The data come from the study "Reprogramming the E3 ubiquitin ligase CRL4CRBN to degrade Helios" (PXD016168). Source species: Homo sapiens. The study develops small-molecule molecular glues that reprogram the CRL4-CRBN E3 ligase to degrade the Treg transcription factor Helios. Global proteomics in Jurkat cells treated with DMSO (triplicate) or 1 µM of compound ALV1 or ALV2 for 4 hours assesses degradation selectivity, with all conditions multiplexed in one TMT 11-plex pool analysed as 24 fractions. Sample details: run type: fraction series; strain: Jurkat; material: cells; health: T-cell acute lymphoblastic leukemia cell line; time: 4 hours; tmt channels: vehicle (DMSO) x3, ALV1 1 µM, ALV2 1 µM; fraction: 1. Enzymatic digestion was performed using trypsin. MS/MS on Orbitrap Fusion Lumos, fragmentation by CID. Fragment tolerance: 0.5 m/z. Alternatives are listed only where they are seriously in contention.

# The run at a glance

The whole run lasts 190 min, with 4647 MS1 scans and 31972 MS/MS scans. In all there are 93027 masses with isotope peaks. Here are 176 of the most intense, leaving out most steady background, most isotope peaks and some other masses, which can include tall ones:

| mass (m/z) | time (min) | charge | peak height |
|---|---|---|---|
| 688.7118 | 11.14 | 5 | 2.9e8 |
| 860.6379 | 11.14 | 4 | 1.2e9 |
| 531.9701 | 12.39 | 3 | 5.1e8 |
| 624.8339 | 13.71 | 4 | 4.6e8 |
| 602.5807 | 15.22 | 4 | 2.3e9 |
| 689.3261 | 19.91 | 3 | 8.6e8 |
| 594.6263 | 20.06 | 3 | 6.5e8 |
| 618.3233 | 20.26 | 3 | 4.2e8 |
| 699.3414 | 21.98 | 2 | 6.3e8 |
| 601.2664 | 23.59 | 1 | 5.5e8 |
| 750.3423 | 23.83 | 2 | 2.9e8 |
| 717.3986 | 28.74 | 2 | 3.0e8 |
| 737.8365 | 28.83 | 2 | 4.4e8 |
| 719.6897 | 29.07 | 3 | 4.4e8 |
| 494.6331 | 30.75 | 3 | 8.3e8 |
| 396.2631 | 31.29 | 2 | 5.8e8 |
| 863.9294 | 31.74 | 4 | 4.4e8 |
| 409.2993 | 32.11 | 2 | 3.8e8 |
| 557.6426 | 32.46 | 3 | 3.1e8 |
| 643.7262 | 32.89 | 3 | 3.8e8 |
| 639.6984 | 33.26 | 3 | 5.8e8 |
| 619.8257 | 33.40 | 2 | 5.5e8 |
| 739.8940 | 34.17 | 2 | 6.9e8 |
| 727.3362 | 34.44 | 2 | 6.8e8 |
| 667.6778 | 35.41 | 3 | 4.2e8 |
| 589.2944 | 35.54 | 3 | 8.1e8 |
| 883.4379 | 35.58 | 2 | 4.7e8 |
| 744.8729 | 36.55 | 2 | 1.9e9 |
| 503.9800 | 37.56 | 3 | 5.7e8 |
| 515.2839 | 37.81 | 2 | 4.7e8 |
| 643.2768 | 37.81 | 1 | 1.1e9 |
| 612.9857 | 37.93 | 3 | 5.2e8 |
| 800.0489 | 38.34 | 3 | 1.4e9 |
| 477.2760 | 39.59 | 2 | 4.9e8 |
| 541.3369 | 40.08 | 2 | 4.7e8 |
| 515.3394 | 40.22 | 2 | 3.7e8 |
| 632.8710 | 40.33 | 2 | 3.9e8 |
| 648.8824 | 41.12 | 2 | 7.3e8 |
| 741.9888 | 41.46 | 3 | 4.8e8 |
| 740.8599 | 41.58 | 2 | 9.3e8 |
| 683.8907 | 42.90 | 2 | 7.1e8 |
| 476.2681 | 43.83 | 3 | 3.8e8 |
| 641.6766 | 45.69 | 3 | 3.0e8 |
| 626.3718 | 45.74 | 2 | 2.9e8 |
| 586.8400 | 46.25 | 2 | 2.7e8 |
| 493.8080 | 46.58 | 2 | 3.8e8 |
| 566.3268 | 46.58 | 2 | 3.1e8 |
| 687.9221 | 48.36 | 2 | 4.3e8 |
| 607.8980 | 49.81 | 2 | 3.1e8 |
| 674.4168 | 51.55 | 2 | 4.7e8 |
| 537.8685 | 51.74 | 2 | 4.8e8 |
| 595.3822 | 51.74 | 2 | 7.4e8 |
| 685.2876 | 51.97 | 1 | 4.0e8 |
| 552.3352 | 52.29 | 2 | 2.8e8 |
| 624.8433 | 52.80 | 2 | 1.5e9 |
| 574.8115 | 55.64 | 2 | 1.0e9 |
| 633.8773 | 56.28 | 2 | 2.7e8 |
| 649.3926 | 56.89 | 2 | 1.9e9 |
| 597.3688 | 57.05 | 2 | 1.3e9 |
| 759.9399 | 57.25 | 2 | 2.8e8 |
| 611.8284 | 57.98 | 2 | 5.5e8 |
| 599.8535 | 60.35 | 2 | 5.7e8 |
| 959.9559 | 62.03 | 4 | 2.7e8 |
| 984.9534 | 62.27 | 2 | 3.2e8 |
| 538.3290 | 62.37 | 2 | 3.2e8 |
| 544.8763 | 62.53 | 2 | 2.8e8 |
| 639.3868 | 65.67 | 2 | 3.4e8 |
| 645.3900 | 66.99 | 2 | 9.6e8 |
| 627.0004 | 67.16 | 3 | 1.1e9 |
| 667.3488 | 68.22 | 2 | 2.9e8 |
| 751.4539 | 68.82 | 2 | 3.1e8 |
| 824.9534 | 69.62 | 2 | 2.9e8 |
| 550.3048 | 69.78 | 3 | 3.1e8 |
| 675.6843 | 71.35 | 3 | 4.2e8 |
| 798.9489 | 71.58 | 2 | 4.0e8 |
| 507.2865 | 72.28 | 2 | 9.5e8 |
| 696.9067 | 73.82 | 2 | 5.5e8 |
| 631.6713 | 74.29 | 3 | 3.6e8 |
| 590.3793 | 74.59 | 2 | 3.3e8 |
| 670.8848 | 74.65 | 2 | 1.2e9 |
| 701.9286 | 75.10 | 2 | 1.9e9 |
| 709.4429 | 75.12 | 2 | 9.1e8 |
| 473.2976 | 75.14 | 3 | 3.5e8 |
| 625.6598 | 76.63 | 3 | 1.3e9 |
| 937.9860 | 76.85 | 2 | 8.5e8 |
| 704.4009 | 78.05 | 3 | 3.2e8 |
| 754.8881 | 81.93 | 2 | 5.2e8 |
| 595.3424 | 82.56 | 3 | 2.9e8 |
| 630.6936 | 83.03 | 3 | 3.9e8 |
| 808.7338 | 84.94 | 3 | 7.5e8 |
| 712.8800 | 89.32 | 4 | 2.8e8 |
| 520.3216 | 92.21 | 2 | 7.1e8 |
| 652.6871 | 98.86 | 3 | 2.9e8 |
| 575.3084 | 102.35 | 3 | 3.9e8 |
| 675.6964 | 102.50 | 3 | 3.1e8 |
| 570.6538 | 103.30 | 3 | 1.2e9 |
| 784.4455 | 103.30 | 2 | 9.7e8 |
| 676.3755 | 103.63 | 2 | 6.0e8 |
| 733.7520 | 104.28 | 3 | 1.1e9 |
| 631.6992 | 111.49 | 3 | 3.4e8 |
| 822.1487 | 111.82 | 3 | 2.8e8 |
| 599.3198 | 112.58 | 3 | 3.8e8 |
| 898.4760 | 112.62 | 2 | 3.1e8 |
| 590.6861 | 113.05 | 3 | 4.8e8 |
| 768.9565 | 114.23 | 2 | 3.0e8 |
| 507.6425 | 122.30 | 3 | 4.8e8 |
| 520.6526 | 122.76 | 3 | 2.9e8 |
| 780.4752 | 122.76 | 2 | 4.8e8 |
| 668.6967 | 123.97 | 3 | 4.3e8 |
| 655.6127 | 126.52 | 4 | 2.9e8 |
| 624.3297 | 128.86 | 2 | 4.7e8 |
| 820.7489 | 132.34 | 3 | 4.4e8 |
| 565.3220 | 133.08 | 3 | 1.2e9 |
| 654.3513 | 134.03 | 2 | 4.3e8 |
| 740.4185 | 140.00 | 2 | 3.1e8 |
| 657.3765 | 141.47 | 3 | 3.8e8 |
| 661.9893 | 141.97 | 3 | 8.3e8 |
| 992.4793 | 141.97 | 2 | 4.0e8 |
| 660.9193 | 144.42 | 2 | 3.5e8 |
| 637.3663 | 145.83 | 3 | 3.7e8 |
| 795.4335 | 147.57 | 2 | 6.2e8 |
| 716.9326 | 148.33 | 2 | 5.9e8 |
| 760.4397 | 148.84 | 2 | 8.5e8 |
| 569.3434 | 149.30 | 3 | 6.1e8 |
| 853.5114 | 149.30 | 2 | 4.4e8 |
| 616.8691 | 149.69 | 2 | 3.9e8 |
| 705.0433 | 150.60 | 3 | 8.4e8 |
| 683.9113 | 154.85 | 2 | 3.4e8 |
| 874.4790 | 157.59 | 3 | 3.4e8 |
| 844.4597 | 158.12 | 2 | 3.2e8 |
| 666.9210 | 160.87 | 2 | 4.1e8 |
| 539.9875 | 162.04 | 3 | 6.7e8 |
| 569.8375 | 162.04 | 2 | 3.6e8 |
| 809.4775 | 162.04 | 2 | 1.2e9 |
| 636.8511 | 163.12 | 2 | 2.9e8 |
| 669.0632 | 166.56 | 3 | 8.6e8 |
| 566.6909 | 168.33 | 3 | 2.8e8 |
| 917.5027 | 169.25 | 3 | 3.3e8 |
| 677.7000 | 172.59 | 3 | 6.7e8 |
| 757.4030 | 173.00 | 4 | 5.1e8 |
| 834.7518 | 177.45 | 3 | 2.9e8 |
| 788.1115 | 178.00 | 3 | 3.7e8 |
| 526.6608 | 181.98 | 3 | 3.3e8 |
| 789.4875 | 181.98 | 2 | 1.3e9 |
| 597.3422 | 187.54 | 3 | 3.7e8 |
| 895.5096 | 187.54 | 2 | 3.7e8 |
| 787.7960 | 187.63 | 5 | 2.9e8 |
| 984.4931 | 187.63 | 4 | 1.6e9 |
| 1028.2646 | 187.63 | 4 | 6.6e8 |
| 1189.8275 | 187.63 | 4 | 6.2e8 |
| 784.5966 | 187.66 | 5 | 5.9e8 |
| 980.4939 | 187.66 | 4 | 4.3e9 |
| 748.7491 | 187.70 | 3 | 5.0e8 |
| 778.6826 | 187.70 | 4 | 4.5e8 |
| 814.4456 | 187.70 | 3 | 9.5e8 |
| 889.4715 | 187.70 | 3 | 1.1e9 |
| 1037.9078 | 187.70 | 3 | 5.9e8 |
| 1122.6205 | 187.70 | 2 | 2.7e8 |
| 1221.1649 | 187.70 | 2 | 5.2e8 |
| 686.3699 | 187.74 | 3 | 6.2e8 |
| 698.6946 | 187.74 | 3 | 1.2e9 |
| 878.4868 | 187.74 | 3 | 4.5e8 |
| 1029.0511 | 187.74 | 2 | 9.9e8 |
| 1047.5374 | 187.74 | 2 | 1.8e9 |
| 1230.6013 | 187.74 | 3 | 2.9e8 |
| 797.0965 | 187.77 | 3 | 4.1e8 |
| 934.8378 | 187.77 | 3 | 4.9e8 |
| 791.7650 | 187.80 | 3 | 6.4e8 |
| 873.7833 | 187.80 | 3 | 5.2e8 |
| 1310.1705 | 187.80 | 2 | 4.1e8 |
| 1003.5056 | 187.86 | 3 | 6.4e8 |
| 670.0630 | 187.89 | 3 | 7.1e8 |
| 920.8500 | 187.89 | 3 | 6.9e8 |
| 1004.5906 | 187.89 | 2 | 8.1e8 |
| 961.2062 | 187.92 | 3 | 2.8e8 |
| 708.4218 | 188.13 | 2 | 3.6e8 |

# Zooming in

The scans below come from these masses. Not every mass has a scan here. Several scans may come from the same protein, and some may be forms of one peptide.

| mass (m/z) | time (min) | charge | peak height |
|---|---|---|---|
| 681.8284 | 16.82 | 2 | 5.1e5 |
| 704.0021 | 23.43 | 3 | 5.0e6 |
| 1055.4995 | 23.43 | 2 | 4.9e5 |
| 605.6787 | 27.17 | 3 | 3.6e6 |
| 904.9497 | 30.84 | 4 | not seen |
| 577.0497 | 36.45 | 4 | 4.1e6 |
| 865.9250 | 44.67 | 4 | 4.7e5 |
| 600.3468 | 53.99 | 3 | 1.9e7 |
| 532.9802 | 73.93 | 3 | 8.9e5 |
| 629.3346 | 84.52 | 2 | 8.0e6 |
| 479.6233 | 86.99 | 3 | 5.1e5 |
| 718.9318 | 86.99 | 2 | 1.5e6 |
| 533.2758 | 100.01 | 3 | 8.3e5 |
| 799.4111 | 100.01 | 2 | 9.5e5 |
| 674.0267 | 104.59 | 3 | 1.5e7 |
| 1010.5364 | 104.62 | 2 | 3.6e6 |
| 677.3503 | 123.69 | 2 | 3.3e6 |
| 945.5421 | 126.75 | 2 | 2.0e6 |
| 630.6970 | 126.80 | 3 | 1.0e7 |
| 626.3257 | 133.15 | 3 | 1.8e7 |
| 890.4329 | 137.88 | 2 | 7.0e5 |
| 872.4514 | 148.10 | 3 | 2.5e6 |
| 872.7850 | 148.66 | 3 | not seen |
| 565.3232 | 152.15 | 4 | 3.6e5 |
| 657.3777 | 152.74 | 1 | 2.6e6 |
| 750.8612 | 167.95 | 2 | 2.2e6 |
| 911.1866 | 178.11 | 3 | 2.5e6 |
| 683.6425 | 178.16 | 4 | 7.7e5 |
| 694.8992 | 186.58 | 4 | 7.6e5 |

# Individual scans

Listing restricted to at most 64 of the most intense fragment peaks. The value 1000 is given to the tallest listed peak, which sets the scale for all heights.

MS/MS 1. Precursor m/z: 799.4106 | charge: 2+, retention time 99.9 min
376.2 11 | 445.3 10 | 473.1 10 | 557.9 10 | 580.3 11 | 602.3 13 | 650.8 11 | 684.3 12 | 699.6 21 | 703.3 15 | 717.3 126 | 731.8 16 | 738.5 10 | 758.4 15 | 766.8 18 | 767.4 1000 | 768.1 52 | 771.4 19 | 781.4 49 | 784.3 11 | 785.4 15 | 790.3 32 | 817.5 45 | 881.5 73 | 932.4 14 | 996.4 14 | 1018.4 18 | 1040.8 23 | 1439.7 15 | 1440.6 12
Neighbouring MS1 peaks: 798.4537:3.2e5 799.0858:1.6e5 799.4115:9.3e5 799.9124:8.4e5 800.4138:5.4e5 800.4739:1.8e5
Fragment annotation: 580.3 (y3 +GM[+15.9949]K[+229.1629]), 881.5 (y6 +GML), 602.3 (b3 +[+229.1629]-GWE), 717.3 (b4 +D), 1018.4 (b7 +GML), 790.3 (prec-H2O^2)
Rank 1: [+229.1629]-GWEDGMLGM[+15.9949]K[+229.1629] (90%)

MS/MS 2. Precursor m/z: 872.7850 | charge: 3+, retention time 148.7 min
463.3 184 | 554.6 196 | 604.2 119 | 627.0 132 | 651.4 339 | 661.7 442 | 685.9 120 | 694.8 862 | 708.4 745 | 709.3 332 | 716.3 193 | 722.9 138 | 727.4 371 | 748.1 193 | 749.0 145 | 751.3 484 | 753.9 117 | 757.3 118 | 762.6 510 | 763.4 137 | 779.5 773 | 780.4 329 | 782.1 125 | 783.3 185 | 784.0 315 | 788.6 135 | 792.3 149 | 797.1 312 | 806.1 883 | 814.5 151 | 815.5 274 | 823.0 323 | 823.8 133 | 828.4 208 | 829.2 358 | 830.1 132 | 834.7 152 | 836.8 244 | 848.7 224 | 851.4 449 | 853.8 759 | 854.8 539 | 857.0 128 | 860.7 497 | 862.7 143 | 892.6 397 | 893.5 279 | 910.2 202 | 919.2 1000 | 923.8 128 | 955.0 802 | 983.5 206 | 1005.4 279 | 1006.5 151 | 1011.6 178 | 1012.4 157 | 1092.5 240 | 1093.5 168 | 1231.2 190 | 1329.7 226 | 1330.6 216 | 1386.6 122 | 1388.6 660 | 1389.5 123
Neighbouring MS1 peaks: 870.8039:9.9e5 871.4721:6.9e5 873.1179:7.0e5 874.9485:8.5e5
Fragment annotation: 463.3 (y2 +SK[+229.1629]), 651.4 (y4 +GM), 708.4 (y5 +G), 779.5 (y6 +A), 892.6 (y7 +L), 1329.7 (b10), 1386.6 (b11 +G), 762.6 (b12^2 +H), 806.1 (b13^2 +S), 862.7 (b14^2 +I), 919.2 (b15^2 +L), 955.0 (b16^2 +A), 1011.6 (b18^2 +GG), 797.1 (b13-H2O^2), 910.2 (b15-H2O^2), 709.3 (y5 13C), 1330.6 (b10 13C)
Rank 1: [+229.1629]-AFTALC[+57.0215]YSADGHSILAGGMSK[+229.1629] selected as M+1 (99%)

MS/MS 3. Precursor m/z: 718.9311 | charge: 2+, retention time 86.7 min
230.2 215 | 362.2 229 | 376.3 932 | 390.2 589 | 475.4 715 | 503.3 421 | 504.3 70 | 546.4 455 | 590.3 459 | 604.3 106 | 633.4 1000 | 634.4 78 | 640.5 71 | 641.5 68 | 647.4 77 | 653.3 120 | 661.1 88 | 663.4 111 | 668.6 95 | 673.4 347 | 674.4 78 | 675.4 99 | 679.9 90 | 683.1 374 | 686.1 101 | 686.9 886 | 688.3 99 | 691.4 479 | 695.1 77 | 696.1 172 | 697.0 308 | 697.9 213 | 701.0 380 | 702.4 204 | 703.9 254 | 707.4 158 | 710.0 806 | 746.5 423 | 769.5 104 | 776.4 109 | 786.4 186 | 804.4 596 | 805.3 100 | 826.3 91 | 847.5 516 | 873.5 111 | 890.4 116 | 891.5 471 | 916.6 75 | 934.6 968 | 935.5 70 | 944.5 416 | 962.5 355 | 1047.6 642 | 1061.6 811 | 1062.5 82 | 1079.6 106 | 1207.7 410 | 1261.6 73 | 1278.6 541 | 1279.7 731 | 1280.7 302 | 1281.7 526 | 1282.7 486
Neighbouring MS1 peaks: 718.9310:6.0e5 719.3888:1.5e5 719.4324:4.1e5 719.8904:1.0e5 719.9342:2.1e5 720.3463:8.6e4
Fragment annotation: 376.3 (y1 +K[+229.1629]), 475.4 (y2 +V), 546.4 (y3 +A), 633.4 (y4 +S), 746.5 (y5 +L), 847.5 (y6 +T), 934.6 (y7 +S), 1047.6 (y8 +L), 390.2 (b1 +[+229.1629]-C[+57.0215]), 503.3 (b2 +L), 590.3 (b3 +S), 691.4 (b4 +T), 804.4 (b5 +L), 891.5 (b6 +S), 962.5 (b7 +A), 1061.6 (b8 +V), 916.6 (y7-H2O), 786.4 (b5-H2O), 873.5 (b6-H2O), 944.5 (b7-H2O), 362.2 (a1), 776.4 (a5), 710.0 (prec-H2O^2), 504.3 (b2 13C), 634.4 (y4 13C), 805.3 (b5 13C), 935.5 (y7 13C), 1062.5 (b8 13C)
Rank 1: [+229.1629]-C[+57.0215]LSTLSAVK[+229.1629] (99%)

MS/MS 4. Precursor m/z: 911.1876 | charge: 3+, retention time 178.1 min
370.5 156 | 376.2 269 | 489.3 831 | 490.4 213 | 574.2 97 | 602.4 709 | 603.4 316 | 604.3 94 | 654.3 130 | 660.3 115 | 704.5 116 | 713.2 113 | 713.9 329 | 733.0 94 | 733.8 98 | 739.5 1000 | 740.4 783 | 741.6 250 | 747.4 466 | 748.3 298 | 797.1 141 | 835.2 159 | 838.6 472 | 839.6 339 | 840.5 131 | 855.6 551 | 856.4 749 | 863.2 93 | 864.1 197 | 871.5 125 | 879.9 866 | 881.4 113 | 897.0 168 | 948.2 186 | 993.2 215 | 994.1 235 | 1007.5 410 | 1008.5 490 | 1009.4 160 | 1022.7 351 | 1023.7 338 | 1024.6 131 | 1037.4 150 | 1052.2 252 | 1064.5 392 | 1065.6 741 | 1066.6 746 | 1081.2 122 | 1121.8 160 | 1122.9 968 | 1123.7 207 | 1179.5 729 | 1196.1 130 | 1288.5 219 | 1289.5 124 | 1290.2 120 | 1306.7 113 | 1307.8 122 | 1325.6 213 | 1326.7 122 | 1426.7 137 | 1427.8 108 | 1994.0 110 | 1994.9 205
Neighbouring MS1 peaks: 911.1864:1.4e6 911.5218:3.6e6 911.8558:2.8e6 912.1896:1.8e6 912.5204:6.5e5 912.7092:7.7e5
Fragment annotation: 376.2 (y1 +K[+229.1629]), 489.3 (y2 +L), 602.4 (y3 +I), 739.5 (y4 +H), 370.5 (y4^2), 838.6 (y5 +V), 1022.7 (y7 +LA), 1121.8 (y8 +V), 863.2 (y14^2), 993.2 (y16^2 +PY), 660.3 (b4), 747.4 (b5 +S), 1007.5 (b7 +PY), 1064.5 (b8 +G), 713.2 (b11^2 +PYT), 855.6 (b14^2 +GQV), 1065.6 (b18^2), 733.0 (b12-H2O^2), 704.5 (y11^2 or b11-H2O^2), 797.1 (y20^3 or b13-H2O^2), 1306.7 (y10 or b10-H2O), 490.4 (y2 13C), 603.4 (y3 13C)
Rank 1: [+229.1629]-LTESSPYGPYTGQVLAVHILK[+229.1629] (99%)

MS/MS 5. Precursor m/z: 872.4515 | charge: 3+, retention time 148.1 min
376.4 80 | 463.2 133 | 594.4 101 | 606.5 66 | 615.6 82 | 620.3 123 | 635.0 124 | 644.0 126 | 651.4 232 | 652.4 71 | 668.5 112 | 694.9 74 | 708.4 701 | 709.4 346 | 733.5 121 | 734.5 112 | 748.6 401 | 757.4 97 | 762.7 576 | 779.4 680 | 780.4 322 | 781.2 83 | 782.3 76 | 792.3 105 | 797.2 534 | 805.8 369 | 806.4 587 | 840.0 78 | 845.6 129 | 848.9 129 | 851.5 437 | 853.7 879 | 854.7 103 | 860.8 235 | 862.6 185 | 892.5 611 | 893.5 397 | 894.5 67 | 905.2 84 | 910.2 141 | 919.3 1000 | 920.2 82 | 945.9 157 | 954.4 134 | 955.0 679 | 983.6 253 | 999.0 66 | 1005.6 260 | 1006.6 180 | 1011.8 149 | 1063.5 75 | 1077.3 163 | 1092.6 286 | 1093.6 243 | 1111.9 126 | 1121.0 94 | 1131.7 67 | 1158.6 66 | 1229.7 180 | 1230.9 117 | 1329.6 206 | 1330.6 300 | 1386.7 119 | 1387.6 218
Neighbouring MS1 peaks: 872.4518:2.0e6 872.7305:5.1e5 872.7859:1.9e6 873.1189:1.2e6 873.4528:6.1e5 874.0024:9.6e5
Fragment annotation: 376.4 (y1 +K[+229.1629]), 463.2 (y2 +S), 594.4 (y3 +M), 651.4 (y4 +G), 708.4 (y5 +G), 779.4 (y6 +A), 892.5 (y7 +L), 1005.6 (y8 +I), 1092.6 (y9 +S), 1229.7 (y10 +H), 615.6 (y10^2), 644.0 (y11^2 +G), 620.3 (b4), 733.5 (b5 +L), 1329.6 (b10), 1386.7 (b11 +G), 762.7 (b12^2 +H), 805.8 (b13^2 +S), 862.6 (b14^2 +I), 919.3 (b15^2 +L), 954.4 (b16^2 +A), 1011.8 (b18^2 +GG), 1077.3 (b19^2 +M), 1121.0 (b20^2 +S), 606.5 (y10-H2O^2), 635.0 (y11-H2O^2), 652.4 (y4 13C), 709.4 (y5 13C), 1006.6 (y8 13C), 1093.6 (y9 13C), 1230.9 (y10 13C)
Rank 1: [+229.1629]-AFTALC[+57.0215]YSADGHSILAGGMSK[+229.1629] (99%)

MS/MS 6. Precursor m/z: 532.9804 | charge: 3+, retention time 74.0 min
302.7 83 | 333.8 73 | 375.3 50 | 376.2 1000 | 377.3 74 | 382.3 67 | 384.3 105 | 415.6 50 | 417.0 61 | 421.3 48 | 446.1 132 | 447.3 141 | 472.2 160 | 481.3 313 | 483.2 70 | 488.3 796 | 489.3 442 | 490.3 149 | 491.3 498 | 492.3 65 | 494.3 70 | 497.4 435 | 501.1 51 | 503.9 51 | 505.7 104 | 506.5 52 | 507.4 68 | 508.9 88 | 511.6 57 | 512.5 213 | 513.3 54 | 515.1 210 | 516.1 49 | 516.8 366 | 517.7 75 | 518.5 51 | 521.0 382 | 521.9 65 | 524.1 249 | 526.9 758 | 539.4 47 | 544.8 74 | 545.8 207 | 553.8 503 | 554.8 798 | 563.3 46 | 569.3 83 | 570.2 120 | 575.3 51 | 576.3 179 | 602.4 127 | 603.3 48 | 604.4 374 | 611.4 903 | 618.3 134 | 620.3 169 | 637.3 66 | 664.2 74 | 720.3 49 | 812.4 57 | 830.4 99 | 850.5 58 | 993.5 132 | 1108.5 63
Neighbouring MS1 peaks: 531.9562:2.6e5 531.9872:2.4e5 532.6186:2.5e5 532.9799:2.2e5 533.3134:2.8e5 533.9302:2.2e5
Fragment annotation: 376.2 (y1 +K[+229.1629]), 618.3 (y3 +EI), 515.1 (y7^2), 563.3 (y8^2 +P), 620.3 (y9^2 +L), 472.2 (b2 +[+229.1629]-EL), 569.3 (b3 +P), 382.3 (b5^2 +PP), 850.5 (b6 +S), 1108.5 (b8 +EE), 554.8 (b8^2), 611.4 (b9^2 +I), 505.7 (y7-H2O^2), 481.3 (b7-H2O^2), 545.8 (b8-H2O^2), 602.4 (b9-H2O^2), 526.9 (prec-H2O^3), 377.3 (y1 13C)
Rank 1: [+229.1629]-ELPPPSEEIK[+229.1629] (99%)

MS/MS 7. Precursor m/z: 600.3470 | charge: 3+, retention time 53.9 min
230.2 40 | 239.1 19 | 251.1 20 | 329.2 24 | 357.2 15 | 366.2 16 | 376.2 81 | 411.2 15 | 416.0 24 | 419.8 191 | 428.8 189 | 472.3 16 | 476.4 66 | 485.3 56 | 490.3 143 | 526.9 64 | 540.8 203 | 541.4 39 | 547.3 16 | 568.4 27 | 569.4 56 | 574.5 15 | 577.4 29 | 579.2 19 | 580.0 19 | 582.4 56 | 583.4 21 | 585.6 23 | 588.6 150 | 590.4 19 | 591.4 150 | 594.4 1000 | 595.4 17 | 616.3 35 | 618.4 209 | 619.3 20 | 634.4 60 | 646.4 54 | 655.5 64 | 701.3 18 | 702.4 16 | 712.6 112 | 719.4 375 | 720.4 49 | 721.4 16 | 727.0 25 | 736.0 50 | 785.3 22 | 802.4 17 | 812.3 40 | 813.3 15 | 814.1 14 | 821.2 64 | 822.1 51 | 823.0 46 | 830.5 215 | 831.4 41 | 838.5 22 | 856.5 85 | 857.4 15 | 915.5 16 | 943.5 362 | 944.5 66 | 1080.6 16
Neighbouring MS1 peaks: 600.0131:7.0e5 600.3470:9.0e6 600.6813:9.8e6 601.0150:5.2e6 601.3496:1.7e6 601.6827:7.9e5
Fragment annotation: 376.2 (y1 +K[+229.1629]), 490.3 (y2 +N), 618.4 (y3 +Q), 719.4 (y4 +T), 856.5 (y5 +H), 428.8 (y5^2), 485.3 (y6^2 +L), 736.0 (y11^2), 329.2 (b1 +[+229.1629]-V), 634.4 (b4 +SMS), 830.5 (b6 +PV), 943.5 (b7 +L), 1080.6 (b8 +H), 540.8 (b8^2), 591.4 (b9^2 +T), 655.5 (b10^2 +Q), 712.6 (b11^2 +N), 838.5 (y5-H2O), 476.4 (y6-H2O^2), 727.0 (y11-H2O^2), 616.3 (b4-H2O), 582.4 (b9-H2O^2), 646.4 (b10-H2O^2), 594.4 (prec-H2O^3), 619.3 (y3 13C), 720.4 (y4 13C), 831.4 (b6 13C), 857.4 (y5 13C), 944.5 (b7 13C)
Rank 1: [+229.1629]-VSMSPVLHTQNK[+229.1629] (99%)

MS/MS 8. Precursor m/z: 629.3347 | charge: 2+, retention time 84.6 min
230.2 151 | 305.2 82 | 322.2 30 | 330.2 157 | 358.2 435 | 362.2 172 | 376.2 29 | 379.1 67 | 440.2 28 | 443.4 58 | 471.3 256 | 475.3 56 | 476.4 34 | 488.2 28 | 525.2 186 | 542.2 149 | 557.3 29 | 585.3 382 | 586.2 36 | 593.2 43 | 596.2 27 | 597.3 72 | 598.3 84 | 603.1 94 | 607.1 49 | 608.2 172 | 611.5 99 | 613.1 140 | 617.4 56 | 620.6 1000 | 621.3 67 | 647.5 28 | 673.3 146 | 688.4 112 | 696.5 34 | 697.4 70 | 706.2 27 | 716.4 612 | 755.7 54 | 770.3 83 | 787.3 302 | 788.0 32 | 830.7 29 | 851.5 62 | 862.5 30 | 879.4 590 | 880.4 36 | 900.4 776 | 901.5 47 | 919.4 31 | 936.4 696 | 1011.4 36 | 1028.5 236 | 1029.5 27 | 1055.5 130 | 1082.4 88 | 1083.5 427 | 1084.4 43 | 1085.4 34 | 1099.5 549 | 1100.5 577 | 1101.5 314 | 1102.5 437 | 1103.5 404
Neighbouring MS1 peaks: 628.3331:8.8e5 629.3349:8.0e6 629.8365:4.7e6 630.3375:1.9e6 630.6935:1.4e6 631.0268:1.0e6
Fragment annotation: 322.2 (y2 +FR), 379.1 (y3 +G), 542.2 (y4 +Y), 673.3 (y5 +M), 787.3 (y6 +N), 900.4 (y7 +L), 358.2 (b1 +[+229.1629]-Q), 471.3 (b2 +L), 585.3 (b3 +N), 716.4 (b4 +M), 879.4 (b5 +Y), 936.4 (b6 +G), 1083.5 (b7 +F), 305.2 (y2-NH3), 362.2 (y3-NH3), 525.2 (y4-NH3), 770.3 (y6-NH3), 862.5 (b5-NH3), 919.4 (b6-NH3), 330.2 (a1), 443.4 (a2), 557.3 (a3), 688.4 (a4), 851.5 (a5), 1055.5 (a7), 620.6 (prec-H2O^2), 586.2 (b3 13C), 880.4 (b5 13C), 901.5 (y7 13C), 1084.4 (b7 13C)
Rank 1: [+229.1629]-QLNMYGFR (99%)

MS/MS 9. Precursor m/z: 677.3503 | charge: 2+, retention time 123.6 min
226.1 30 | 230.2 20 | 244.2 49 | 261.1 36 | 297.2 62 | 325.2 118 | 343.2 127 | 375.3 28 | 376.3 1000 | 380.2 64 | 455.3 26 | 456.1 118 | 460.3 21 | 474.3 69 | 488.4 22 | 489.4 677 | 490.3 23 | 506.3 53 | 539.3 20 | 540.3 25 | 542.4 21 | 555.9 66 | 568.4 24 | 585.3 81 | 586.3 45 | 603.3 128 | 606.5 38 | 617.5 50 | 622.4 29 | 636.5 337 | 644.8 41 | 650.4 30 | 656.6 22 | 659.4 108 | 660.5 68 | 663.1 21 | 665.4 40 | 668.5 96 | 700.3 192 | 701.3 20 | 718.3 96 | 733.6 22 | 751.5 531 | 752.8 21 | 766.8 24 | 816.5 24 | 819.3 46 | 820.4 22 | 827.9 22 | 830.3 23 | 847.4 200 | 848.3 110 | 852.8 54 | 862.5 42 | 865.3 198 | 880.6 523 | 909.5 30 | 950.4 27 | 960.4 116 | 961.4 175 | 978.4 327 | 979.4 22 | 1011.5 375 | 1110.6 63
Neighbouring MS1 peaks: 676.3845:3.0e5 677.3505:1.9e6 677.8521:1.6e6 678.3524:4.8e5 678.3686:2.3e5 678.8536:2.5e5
Fragment annotation: 376.3 (y1 +K[+229.1629]), 489.4 (y2 +L), 636.5 (y3 +F), 751.5 (y4 +D), 880.6 (y5 +E), 1011.5 (y6 +M), 506.3 (y6^2), 1110.6 (y7 +V), 555.9 (y7^2), 244.2 (b2 +EN), 343.2 (b3 +V), 474.3 (b4 +M), 603.3 (b5 +E), 718.3 (b6 +D), 865.3 (b7 +F), 978.4 (b8 +L), 733.6 (y4-H2O), 862.5 (y5-H2O), 226.1 (b2-H2O), 325.2 (b3-H2O), 456.1 (b4-H2O), 585.3 (b5-H2O), 700.3 (b6-H2O), 847.4 (b7-H2O), 960.4 (b8-H2O), 961.4 (b8-NH3), 668.5 (prec-H2O^2), 490.3 (y2 13C), 979.4 (b8 13C)
Rank 1: ENVMEDFLK[+229.1629] (99%)

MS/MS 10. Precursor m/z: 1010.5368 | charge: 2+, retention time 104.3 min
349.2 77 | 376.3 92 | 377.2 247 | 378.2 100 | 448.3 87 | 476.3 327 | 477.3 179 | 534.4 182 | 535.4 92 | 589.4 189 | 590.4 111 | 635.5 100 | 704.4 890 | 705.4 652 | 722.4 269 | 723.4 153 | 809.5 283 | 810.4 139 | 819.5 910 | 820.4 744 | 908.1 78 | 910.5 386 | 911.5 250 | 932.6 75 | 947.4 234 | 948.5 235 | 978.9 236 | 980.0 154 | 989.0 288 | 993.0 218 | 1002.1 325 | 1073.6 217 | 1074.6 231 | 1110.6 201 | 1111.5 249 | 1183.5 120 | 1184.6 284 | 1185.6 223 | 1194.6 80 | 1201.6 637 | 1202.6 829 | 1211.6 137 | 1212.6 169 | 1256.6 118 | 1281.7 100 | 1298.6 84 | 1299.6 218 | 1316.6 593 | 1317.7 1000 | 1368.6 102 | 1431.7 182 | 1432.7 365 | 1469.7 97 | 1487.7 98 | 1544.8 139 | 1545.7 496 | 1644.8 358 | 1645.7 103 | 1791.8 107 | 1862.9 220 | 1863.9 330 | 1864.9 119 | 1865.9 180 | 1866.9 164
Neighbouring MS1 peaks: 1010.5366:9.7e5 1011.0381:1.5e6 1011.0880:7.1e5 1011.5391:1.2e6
Fragment annotation: 376.3 (y1 +K[+229.1629]), 477.3 (y2 +T), 534.4 (y3 +G), 635.5 (y4 +T), 722.4 (y5 +S), 809.5 (y6 +S), 910.5 (y7 +T), 1073.6 (y8 +Y), 1201.6 (y9 +Q), 1316.6 (y10 +D), 1431.7 (y11 +D), 1544.8 (y12 +L), 377.2 (b1 +[+229.1629]-F), 476.3 (b2 +V), 589.4 (b3 +L), 704.4 (b4 +D), 819.5 (b5 +D), 947.4 (b6 +Q), 1110.6 (b7 +Y), 1211.6 (b8 +T), 1298.6 (b9 +S), 1644.8 (b13), 1184.6 (y9-NH3), 1299.6 (y10-NH3), 1194.6 (b8-NH3), 1281.7 (b9-NH3), 1368.6 (b10-NH3), 1469.7 (b11-NH3), 349.2 (a1), 448.3 (a2), 1183.5 (y9-H2O or a8), 723.4 (y5 13C), 810.4 (y6 13C), 911.5 (y7 13C), 1185.6 (y9-NH3 13C), 1645.7 (b13 13C)
Rank 1: [+229.1629]-FVLDDQYTSSTGTK[+229.1629] (99%)

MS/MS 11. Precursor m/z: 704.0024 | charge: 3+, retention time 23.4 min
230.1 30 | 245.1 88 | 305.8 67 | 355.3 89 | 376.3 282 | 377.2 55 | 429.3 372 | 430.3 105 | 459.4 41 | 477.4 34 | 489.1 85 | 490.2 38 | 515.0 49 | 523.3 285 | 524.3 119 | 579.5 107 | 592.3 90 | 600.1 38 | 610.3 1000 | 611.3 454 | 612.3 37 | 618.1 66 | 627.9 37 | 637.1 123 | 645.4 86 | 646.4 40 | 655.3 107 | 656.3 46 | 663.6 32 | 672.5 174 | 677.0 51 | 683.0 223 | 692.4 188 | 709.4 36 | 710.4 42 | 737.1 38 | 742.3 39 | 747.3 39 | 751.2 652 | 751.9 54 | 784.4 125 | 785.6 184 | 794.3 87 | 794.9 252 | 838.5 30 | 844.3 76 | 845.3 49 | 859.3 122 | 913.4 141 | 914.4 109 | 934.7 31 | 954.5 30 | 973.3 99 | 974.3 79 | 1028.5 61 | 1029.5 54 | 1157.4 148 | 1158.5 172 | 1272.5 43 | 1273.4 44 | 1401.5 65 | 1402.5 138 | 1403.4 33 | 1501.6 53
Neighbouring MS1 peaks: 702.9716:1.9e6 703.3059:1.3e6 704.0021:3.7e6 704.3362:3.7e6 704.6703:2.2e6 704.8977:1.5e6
Fragment annotation: 376.3 (y1 +K[+229.1629]), 523.3 (y2 +M[+15.9949]), 610.3 (y3 +S), 305.8 (y3^2), 709.4 (y4 +V), 355.3 (y4^2), 838.5 (y5 +E), 477.4 (y6^2 +D), 429.3 (b2 +[+229.1629]-AQ), 655.3 (b4 +PE), 784.4 (b5 +E), 913.4 (b6 +E), 1028.5 (b7 +D), 1157.4 (b8 +E), 579.5 (b8^2), 1272.5 (b9 +D), 637.1 (b9^2), 1401.5 (b10 +E), 751.2 (b11^2 +V), 794.3 (b12^2 +S), 592.3 (y3-H2O), 627.9 (b9-H2O^2), 785.6 (b12-H2O^2), 692.4 (y4-NH3 or b10-H2O^2), 859.3 (b13-H2O^2 or b13-NH3^2), 377.2 (y1 13C), 430.3 (b2 13C), 524.3 (y2 13C), 611.3 (y3 13C), 656.3 (b4 13C)
Rank 1: [+229.1629]-AQPEEEDEDEVSM[+15.9949]K[+229.1629] (99%)

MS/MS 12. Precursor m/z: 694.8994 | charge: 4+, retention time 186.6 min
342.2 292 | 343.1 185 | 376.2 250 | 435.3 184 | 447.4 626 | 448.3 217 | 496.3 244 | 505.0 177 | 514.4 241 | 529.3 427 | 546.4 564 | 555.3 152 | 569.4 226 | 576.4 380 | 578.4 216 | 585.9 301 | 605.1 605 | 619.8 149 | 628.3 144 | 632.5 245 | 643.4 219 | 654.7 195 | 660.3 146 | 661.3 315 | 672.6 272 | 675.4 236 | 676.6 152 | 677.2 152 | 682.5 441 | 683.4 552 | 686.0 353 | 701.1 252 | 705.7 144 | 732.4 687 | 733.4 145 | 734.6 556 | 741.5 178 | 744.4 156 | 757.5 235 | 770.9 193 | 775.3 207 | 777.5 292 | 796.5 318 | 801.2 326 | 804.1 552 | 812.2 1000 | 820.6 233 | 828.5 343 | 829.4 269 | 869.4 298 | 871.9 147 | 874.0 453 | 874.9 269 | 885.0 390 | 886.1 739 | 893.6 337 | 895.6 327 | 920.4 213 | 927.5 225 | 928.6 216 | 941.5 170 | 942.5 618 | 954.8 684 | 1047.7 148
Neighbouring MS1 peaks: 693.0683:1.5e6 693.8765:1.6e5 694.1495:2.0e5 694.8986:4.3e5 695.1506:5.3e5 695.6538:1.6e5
Fragment annotation: 376.2 (y1 +K[+229.1629]), 546.4 (y3 +GI), 683.4 (y4 +H), 796.5 (y5 +L), 893.6 (y6 +P), 632.5 (y10^2), 804.1 (y13^2 +DDL), 812.2 (y20^3), 920.4 (b6), 585.9 (b8^2 +HI), 701.1 (b10^2 +DD), 757.5 (b11^2 +L), 886.1 (b14^2 +SGL), 942.5 (b15^2 +I), 1047.7 (b17^2 +PL), 820.6 (b13-H2O^2), 529.3 (b7^2 or y3-NH3), 643.4 (b4 or b9^2), 801.2 (b12^2 or b20^3)
Rank 1: [+229.1629]-LNVSYNHIDDLSGLIPLHGIK[+229.1629] (99%)

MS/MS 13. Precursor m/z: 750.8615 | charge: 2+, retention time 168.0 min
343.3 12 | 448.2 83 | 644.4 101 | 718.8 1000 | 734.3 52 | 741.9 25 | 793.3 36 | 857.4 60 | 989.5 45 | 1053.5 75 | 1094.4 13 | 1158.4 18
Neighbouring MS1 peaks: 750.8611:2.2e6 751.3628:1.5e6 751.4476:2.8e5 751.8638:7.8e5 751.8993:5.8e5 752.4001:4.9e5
Fragment annotation: 448.2 (y3 +SWR), 857.4 (y6 +M[+15.9949]FD), 1158.4 (y8 +WD), 644.4 (b3 +[+229.1629]-LWD), 1053.5 (b6 +M[+15.9949]FD), 741.9 (prec-H2O^2)
Rank 1: [+229.1629]-LWDM[+15.9949]FDSWR (90%)

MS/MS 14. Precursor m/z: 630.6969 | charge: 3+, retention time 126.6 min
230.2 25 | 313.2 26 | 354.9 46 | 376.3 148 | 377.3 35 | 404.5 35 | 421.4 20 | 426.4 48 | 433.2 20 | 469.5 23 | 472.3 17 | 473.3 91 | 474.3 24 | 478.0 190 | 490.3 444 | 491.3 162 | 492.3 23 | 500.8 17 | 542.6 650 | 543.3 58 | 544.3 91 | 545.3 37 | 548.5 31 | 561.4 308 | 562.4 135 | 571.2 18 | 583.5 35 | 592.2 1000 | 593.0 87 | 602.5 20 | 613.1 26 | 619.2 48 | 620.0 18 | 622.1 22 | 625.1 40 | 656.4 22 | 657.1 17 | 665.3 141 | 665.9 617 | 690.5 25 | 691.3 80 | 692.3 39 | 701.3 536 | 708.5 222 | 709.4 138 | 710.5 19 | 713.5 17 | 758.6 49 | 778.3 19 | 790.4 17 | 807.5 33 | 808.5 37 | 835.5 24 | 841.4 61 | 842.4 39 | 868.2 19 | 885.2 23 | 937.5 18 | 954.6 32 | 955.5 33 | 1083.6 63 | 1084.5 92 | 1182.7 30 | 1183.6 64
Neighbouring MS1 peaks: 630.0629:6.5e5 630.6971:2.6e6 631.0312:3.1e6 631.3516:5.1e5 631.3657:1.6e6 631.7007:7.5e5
Fragment annotation: 376.3 (y1 +K[+229.1629]), 490.3 (y2 +N), 561.4 (y3 +A), 708.5 (y4 +F), 807.5 (y5 +V), 426.4 (b2 +[+229.1629]-PV), 713.5 (b5 +TGE), 841.4 (b6 +Q), 954.6 (b7 +I), 478.0 (b7^2), 1083.6 (b8 +E), 542.6 (b8^2), 1182.7 (b9 +V), 592.2 (b9^2), 665.3 (b10^2 +F), 701.3 (b11^2 +A), 473.3 (y2-NH3), 543.3 (y3-H2O), 544.3 (y3-NH3), 690.5 (y4-H2O), 656.4 (b10-H2O^2), 377.3 (y1 13C), 474.3 (y2-NH3 13C), 491.3 (y2 13C), 545.3 (y3-NH3 13C), 562.4 (y3 13C), 842.4 (b6 13C)
Rank 1: [+229.1629]-PVTGEQIEVFANK[+229.1629] (99%)

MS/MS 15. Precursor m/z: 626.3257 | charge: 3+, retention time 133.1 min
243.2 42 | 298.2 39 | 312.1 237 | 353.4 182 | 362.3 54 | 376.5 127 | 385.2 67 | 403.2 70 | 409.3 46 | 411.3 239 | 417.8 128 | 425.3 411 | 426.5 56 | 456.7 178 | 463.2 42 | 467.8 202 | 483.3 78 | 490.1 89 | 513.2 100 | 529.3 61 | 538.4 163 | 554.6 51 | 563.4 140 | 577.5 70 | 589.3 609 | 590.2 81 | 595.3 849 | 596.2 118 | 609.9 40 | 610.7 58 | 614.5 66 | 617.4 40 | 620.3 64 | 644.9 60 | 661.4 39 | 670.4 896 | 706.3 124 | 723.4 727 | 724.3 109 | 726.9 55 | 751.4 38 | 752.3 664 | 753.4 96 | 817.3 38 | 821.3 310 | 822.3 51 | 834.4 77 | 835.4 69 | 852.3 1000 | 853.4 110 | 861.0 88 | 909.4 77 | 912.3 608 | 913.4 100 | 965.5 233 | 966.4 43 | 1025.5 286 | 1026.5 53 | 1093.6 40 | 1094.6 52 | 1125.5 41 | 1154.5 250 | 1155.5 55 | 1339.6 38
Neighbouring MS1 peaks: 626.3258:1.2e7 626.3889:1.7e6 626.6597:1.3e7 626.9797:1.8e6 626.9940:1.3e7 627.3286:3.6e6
Fragment annotation: 312.1 (y2 +HR), 425.3 (y3 +I), 538.4 (y4 +L), 595.3 (y5 +G), 298.2 (y5^2), 723.4 (y6 +Q), 362.3 (y6^2), 965.5 (y8 +LE), 483.3 (y8^2), 1125.5 (y9 +C[+57.0215]), 563.4 (y9^2), 644.9 (y10^2 +Y), 490.1 (b2 +[+229.1629]-EM), 589.3 (b3 +V), 752.3 (b4 +Y), 912.3 (b5 +C[+57.0215]), 456.7 (b5^2), 1025.5 (b6 +L), 513.2 (b6^2), 1154.5 (b7 +E), 1339.6 (b9 +QG), 670.4 (b9^2), 726.9 (b10^2 +L), 706.3 (y6-NH3), 834.4 (y7-H2O), 417.8 (y7-H2O^2), 661.4 (b9-H2O^2), 852.3 (b12^2 or y7), 620.3 (prec-H2O^3), 590.2 (b3 13C), 596.2 (y5 13C), 724.3 (y6 13C), 753.4 (b4 13C), 913.4 (b5 13C), 966.4 (y8 13C), 1026.5 (b6 13C), 1155.5 (b7 13C)
Rank 1: [+229.1629]-EMVYC[+57.0215]LEQGLIHR (99%)

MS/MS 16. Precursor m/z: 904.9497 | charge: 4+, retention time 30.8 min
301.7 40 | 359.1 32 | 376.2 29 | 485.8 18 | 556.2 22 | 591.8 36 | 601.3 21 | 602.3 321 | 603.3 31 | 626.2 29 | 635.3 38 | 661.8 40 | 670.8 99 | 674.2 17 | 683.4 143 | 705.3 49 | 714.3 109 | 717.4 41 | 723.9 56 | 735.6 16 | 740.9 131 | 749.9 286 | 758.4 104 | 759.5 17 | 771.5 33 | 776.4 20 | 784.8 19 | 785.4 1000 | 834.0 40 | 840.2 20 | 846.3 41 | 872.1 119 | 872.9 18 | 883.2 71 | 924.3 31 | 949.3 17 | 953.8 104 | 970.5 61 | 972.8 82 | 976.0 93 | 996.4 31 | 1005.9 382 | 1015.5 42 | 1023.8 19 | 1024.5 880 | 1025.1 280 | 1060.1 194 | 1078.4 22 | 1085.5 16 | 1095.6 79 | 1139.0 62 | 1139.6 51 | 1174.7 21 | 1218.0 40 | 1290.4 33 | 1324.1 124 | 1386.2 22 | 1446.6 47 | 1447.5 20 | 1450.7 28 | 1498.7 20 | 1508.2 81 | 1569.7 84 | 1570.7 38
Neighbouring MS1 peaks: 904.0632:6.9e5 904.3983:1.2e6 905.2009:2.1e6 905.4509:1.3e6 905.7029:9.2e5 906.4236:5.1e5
Fragment annotation: 376.2 (y1 +K[+229.1629]), 758.4 (y5), 970.5 (y7 +PD), 976.0 (y15^2), 1024.5 (y16^2 +P), 1060.1 (y17^2 +A), 1095.6 (y18^2 +A), 1139.0 (y19^2 +S), 1174.7 (y20^2 +A), 1218.0 (y21^2 +S), 1386.2 (y25^2), 1450.7 (y26^2 +E), 717.4 (b4), 846.3 (b5 +E), 556.2 (b8^2 +PPA), 591.8 (b9^2 +A), 635.3 (b10^2 +S), 670.8 (b11^2 +A), 714.3 (b12^2 +S), 1498.7 (b13 +A), 749.9 (b13^2), 1569.7 (b14 +A), 785.4 (b14^2), 834.0 (b15^2 +P), 1324.1 (b23^2), 953.8 (b25^3 +PD), 972.8 (b26^3 +G), 1015.5 (y16-H2O^2), 740.9 (b13-H2O^2), 602.3 (y3 or b3), 683.4 (y4-H2O or y16^3), 1005.9 (y27^3 or b27^3), 1508.2 (y27^2 or b27^2), 759.5 (y5 13C), 1570.7 (b14 13C)
Rank 1: [+229.1629]-RSEDEPPAASASAAPPPQRDEEEPDGVPEK[+229.1629] (99%)

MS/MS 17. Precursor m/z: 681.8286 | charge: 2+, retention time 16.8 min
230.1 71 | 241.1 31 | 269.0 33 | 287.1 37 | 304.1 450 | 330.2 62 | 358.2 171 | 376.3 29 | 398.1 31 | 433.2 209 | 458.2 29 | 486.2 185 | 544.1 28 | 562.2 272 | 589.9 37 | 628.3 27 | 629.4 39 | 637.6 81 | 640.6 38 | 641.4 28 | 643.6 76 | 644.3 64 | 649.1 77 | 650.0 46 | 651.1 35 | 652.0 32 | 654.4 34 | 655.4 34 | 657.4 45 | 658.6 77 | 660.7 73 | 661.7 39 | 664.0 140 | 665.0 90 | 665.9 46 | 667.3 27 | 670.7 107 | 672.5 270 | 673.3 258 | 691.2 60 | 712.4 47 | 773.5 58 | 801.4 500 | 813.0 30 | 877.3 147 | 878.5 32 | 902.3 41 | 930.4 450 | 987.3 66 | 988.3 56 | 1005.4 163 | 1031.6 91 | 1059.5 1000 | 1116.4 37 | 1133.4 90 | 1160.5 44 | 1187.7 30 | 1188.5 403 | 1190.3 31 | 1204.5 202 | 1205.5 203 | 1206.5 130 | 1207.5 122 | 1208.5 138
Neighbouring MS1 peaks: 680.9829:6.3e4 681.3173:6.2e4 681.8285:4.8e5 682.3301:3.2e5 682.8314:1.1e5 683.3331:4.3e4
Fragment annotation: 304.1 (y2 +ER), 433.2 (y3 +E), 562.2 (y4 +E), 691.2 (y5 +E), 877.3 (y6 +W), 1005.4 (y7 +Q), 358.2 (b1 +[+229.1629]-Q), 486.2 (b2 +Q), 801.4 (b4 +WE), 930.4 (b5 +E), 1059.5 (b6 +E), 1188.5 (b7 +E), 287.1 (y2-NH3), 987.3 (y7-H2O), 654.4 (b3-H2O), 330.2 (a1), 458.2 (a2), 644.3 (a3), 1160.5 (a7), 878.5 (y6 13C)
Rank 1: [+229.1629]-QQWEEEER (99%)

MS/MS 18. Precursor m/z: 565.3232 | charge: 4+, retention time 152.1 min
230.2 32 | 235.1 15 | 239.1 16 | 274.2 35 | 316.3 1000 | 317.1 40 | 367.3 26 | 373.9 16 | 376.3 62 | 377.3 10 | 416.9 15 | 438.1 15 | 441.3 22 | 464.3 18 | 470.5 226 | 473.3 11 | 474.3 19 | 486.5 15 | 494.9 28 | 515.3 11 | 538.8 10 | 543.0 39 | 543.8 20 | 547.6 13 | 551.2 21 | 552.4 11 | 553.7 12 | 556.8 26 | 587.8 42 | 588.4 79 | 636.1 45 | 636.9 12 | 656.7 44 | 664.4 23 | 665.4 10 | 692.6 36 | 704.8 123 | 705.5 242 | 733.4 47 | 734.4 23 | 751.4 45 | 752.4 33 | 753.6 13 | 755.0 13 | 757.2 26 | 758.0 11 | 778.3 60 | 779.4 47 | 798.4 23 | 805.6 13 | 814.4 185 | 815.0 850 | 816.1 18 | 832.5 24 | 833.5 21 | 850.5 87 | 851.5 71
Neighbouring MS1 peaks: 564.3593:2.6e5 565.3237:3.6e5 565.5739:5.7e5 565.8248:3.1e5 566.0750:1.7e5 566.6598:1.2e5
Fragment annotation: 316.3 (y3^2 +VRK[+229.1629]), 587.8 (y7^2), 704.8 (y9^2 +PH), 470.5 (y9^3), 551.2 (b3 +[+229.1629]-SSF), 664.4 (b4 +L), 751.4 (b5 +S), 850.5 (b6 +V), 543.0 (b8^2 +PH), 692.6 (b10^2 +WI), 757.2 (b11^2 +E), 814.4 (b12^2 +D), 733.4 (b5-H2O), 832.5 (b6-H2O), 665.4 (b4 13C), 734.4 (b5-H2O 13C)
Rank 1: [+229.1629]-SSFLSVPHWIEDVRK[+229.1629] (99%)

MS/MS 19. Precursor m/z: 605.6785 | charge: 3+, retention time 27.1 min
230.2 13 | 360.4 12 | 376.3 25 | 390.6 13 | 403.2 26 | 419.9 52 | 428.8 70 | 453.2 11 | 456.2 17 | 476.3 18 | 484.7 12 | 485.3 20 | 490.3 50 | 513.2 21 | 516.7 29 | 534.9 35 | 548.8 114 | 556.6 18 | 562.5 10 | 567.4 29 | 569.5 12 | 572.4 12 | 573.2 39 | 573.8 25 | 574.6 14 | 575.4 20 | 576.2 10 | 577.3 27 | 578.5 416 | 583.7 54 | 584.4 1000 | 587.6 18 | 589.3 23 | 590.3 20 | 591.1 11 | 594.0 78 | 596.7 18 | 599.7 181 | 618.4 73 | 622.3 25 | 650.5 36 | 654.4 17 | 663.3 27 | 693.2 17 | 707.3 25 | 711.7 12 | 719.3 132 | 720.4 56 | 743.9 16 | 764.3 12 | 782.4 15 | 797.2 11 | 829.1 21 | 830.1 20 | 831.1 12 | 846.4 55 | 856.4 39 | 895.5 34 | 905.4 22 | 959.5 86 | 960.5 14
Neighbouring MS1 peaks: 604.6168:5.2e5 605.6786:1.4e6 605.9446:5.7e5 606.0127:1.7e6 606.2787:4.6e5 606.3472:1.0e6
Against scan 7, this peptide measures about 15.99 Da heavier. The peaks in common include scan 7's y1, y2, y3, y4, y5 and y5^2. Moved by the same mass, divided by the ion's charge: that scan's b6 to 846.4, b7 to 959.5, b8^2 to 548.8, b10^2 to 663.3.
Fragment annotation: 376.3 (y1 +K[+229.1629]), 490.3 (y2 +N), 618.4 (y3 +Q), 719.3 (y4 +T), 856.4 (y5 +H), 428.8 (y5^2), 534.9 (y7^2 +VL), 846.4 (b6), 959.5 (b7 +L), 548.8 (b8^2 +H), 663.3 (b10^2 +TQ), 622.3 (a4), 960.5 (b7 13C)
Rank 1: [+229.1629]-VSM[+15.9949]SPVLHTQNK[+229.1629] (99%)

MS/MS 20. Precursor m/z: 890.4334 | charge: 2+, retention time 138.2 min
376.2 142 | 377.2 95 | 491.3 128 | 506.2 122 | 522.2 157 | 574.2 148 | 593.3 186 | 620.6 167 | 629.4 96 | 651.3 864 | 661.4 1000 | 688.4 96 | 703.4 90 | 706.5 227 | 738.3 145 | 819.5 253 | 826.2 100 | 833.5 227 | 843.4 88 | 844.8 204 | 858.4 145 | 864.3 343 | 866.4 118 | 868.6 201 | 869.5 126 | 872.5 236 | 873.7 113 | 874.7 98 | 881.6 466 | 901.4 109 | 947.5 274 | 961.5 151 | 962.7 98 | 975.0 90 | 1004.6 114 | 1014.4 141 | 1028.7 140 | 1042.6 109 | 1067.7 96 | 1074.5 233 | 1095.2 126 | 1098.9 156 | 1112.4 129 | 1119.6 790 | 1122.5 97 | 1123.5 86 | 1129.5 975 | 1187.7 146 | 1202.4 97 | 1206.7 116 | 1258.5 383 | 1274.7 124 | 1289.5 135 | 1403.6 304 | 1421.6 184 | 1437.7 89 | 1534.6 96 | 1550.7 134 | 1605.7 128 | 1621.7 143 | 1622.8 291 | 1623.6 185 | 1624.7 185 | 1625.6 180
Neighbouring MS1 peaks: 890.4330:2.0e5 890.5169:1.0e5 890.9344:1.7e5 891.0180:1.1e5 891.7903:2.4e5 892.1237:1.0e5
Fragment annotation: 522.2 (y4), 651.3 (y5 +E), 1042.6 (y8 +YLD), 1202.4 (y9 +C[+57.0215]), 1289.5 (y10 +S), 1403.6 (y11 +N), 491.3 (b2 +[+229.1629]-FN), 738.3 (b4 +SC[+57.0215]), 901.4 (b5 +Y), 1014.4 (b6 +L), 1129.5 (b7 +D), 1258.5 (b8 +E), 1421.6 (b9 +Y), 1534.6 (b10 +I), 1605.7 (b11 +A), 1112.4 (b7-NH3), 881.6 (prec-H2O^2)
Rank 1: [+229.1629]-FNSC[+57.0215]YLDEYIAR (99%)

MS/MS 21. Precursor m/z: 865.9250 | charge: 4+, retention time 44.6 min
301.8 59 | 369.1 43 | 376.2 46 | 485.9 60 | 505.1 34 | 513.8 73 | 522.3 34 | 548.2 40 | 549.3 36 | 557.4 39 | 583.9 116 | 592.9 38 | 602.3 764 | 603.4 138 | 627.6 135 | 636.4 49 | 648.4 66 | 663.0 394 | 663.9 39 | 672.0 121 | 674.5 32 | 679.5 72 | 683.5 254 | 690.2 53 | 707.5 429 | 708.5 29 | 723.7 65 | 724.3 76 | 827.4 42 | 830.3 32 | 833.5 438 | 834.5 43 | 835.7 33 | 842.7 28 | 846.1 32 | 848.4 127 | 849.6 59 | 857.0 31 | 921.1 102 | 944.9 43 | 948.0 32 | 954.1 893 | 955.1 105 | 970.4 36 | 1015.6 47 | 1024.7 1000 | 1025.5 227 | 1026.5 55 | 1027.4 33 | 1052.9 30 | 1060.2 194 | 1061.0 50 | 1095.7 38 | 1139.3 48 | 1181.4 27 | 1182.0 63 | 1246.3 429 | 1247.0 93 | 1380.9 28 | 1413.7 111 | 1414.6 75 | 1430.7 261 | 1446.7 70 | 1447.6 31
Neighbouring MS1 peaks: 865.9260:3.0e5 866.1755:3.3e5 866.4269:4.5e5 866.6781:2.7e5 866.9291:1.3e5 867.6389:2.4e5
Compared with scan 16, this peptide measures about 156.10 Da lighter. Shared peaks include scan 16's y1, y7, y16^2, y17^2 and y19^2. Shifted by that mass, divided by the ion's charge: scan 16's b5 to 690.2 (b4 here), b13^2 to 672.0 (b12^2 here), b14 to 1413.7 (b13 here), b23^2 to 1246.3 (b22^2 here), y5 to 602.3 (y3 here).
Fragment annotation: 376.2 (y1 +K[+229.1629]), 602.3 (y3 +PE), 301.8 (y3^2), 970.4 (y7), 485.9 (y7^2), 679.5 (y10^2 +EEE), 1024.7 (y16^2), 1060.2 (y17^2 +A), 1139.3 (y19^2 +SA), 690.2 (b4), 672.0 (b12^2), 1413.7 (b13 +A), 1246.3 (b22^2), 683.5 (y16^3 or y4-H2O), 707.5 (b13^2 or y17^3), 603.4 (y3 13C), 1414.6 (b13 13C)
Rank 1: [+229.1629]-SEDEPPAASASAAPPPQRDEEEPDGVPEK[+229.1629] (99%)

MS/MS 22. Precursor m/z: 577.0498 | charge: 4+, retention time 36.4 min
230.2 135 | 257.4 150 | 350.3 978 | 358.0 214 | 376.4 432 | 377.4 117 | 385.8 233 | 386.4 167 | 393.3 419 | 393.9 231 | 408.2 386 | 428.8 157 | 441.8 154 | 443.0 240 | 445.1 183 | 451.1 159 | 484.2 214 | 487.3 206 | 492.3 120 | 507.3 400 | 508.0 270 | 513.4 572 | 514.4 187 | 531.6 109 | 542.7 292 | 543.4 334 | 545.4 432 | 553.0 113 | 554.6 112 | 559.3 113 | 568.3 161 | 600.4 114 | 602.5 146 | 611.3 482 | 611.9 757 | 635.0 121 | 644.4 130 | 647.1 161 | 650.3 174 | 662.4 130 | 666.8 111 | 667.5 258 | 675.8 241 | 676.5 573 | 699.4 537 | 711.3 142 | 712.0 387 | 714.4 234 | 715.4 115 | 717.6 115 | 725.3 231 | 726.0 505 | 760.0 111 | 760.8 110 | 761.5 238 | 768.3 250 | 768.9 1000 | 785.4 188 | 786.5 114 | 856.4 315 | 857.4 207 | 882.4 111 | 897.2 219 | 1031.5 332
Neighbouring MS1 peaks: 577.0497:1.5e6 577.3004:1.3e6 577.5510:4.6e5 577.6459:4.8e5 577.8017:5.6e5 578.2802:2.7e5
Fragment annotation: 376.4 (y1 +K[+229.1629]), 513.4 (y2 +H), 257.4 (y2^2), 385.8 (y4^2 +PC[+57.0215]), 507.3 (y6^2 +EN), 408.2 (y8^3 +HA), 675.8 (y9^2 +E), 451.1 (y9^3), 725.3 (y10^2 +V), 484.2 (y10^3), 531.6 (y12^3 +AA), 487.3 (b2 +[+229.1629]-QE), 600.4 (b3 +I), 714.4 (b4 +N), 785.4 (b5 +A), 856.4 (b6 +A), 647.1 (b10^2), 711.3 (b11^2 +E), 897.2 (b14^2 +NPC[+57.0215]), 542.7 (b8^2 or y7^2), 602.5 (b9-H2O^2 or y8-H2O^2), 611.3 (y8^2 or b9^2), 377.4 (y1 13C), 514.4 (y2 13C), 715.4 (b4 13C), 786.5 (b5 13C), 857.4 (b6 13C)
Rank 1: [+229.1629]-QEINAAVEHAENPC[+57.0215]HK[+229.1629] (99%)

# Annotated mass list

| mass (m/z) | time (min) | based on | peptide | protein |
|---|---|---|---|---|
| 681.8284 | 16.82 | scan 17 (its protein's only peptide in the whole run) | [+229.1629]-QQWEEEER | CCDC174 (rests on one peptide) |
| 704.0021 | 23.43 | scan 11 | [+229.1629]-AQPEEEDEDEVSM[+15.9949]K[+229.1629] | FKBP15 |
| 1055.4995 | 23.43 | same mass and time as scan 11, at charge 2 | [+229.1629]-AQPEEEDEDEVSM[+15.9949]K[+229.1629] | FKBP15 |
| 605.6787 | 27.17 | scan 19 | [+229.1629]-VSM[+15.9949]SPVLHTQNK[+229.1629] | NUP210 |
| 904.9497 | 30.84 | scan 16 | [+229.1629]-RSEDEPPAASASAAPPPQRDEEEPDGVPEK[+229.1629] | PAWR |
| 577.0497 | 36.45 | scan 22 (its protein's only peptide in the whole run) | [+229.1629]-QEINAAVEHAENPC[+57.0215]HK[+229.1629] | TBC1D31 (rests on one peptide) |
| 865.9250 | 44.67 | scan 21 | [+229.1629]-SEDEPPAASASAAPPPQRDEEEPDGVPEK[+229.1629] | PAWR |
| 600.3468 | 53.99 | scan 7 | [+229.1629]-VSMSPVLHTQNK[+229.1629] | NUP210 |
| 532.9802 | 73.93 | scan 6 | [+229.1629]-ELPPPSEEIK[+229.1629] | THOC1 |
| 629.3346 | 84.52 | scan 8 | [+229.1629]-QLNMYGFR | HSF1 (or a close relative) |
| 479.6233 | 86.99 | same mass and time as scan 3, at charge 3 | [+229.1629]-C[+57.0215]LSTLSAVK[+229.1629] | NRDE2 |
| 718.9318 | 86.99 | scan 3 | [+229.1629]-C[+57.0215]LSTLSAVK[+229.1629] | NRDE2 |
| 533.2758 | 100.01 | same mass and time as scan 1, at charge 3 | [+229.1629]-GWEDGMLGM[+15.9949]K[+229.1629] | FKBP15 |
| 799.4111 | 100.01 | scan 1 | [+229.1629]-GWEDGMLGM[+15.9949]K[+229.1629] | FKBP15 |
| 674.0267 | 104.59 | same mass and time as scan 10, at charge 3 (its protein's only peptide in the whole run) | [+229.1629]-FVLDDQYTSSTGTK[+229.1629] | ITK (rests on one peptide) |
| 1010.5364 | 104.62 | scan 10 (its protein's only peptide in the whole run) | [+229.1629]-FVLDDQYTSSTGTK[+229.1629] | ITK (rests on one peptide) |
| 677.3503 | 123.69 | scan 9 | ENVMEDFLK[+229.1629] | PFKFB2 |
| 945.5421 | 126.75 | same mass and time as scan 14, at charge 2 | [+229.1629]-PVTGEQIEVFANK[+229.1629] | THOC1 |
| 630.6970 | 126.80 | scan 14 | [+229.1629]-PVTGEQIEVFANK[+229.1629] | THOC1 |
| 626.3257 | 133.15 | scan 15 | [+229.1629]-EMVYC[+57.0215]LEQGLIHR | TSC2 |
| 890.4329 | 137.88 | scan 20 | [+229.1629]-FNSC[+57.0215]YLDEYIAR | TSC2 |
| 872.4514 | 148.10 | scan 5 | [+229.1629]-AFTALC[+57.0215]YSADGHSILAGGMSK[+229.1629] | PWP2 |
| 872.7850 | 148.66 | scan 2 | [+229.1629]-AFTALC[+57.0215]YSADGHSILAGGMSK[+229.1629] selected as M+1 | PWP2 |
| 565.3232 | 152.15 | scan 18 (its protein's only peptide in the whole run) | [+229.1629]-SSFLSVPHWIEDVRK[+229.1629] | RAB43 (rests on one peptide) |
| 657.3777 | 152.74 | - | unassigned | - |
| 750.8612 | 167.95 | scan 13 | [+229.1629]-LWDM[+15.9949]FDSWR | PWP2 |
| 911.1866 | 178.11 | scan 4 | [+229.1629]-LTESSPYGPYTGQVLAVHILK[+229.1629] | NRDE2 |
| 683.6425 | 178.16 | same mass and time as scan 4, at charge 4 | [+229.1629]-LTESSPYGPYTGQVLAVHILK[+229.1629] | NRDE2 |
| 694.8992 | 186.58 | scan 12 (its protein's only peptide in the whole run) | [+229.1629]-LNVSYNHIDDLSGLIPLHGIK[+229.1629] | LRRCC1 (rests on one peptide) |

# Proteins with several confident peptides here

- Scans 1 and 11: 2 peptides of FK506-binding protein 15 (FKBP15, Q5T1M5). These scans cover residues 240-249 and 1184-1197 of its 1219 residues.
- Scans 2, 5 and 13: 2 peptides of Periodic tryptophan protein 2 homolog (PWP2, Q15269). These scans cover residues 527-535 and 607-627 of its 919 residues.
- Scans 3 and 4: 2 peptides of Nuclear exosome regulator NRDE2 (NRDE2, Q9H7Z3). These scans cover residues 444-452 and 853-873 of its 1164 residues.
- Scans 6 and 14: 2 peptides of THO complex subunit 1 (THOC1, Q96FV9). These scans cover residues 532-541 and 568-580 of its 657 residues.
- Scans 15 and 20: 2 peptides of Tuberin (TSC2, P49815). These scans cover residues 186-197 and 787-799 of its 1807 residues.
- Scans 16 and 21: 2 peptides of PRKC apoptosis WT1 regulator protein (PAWR, Q96IZ0). These scans cover residues 107-136 of its 340 residues.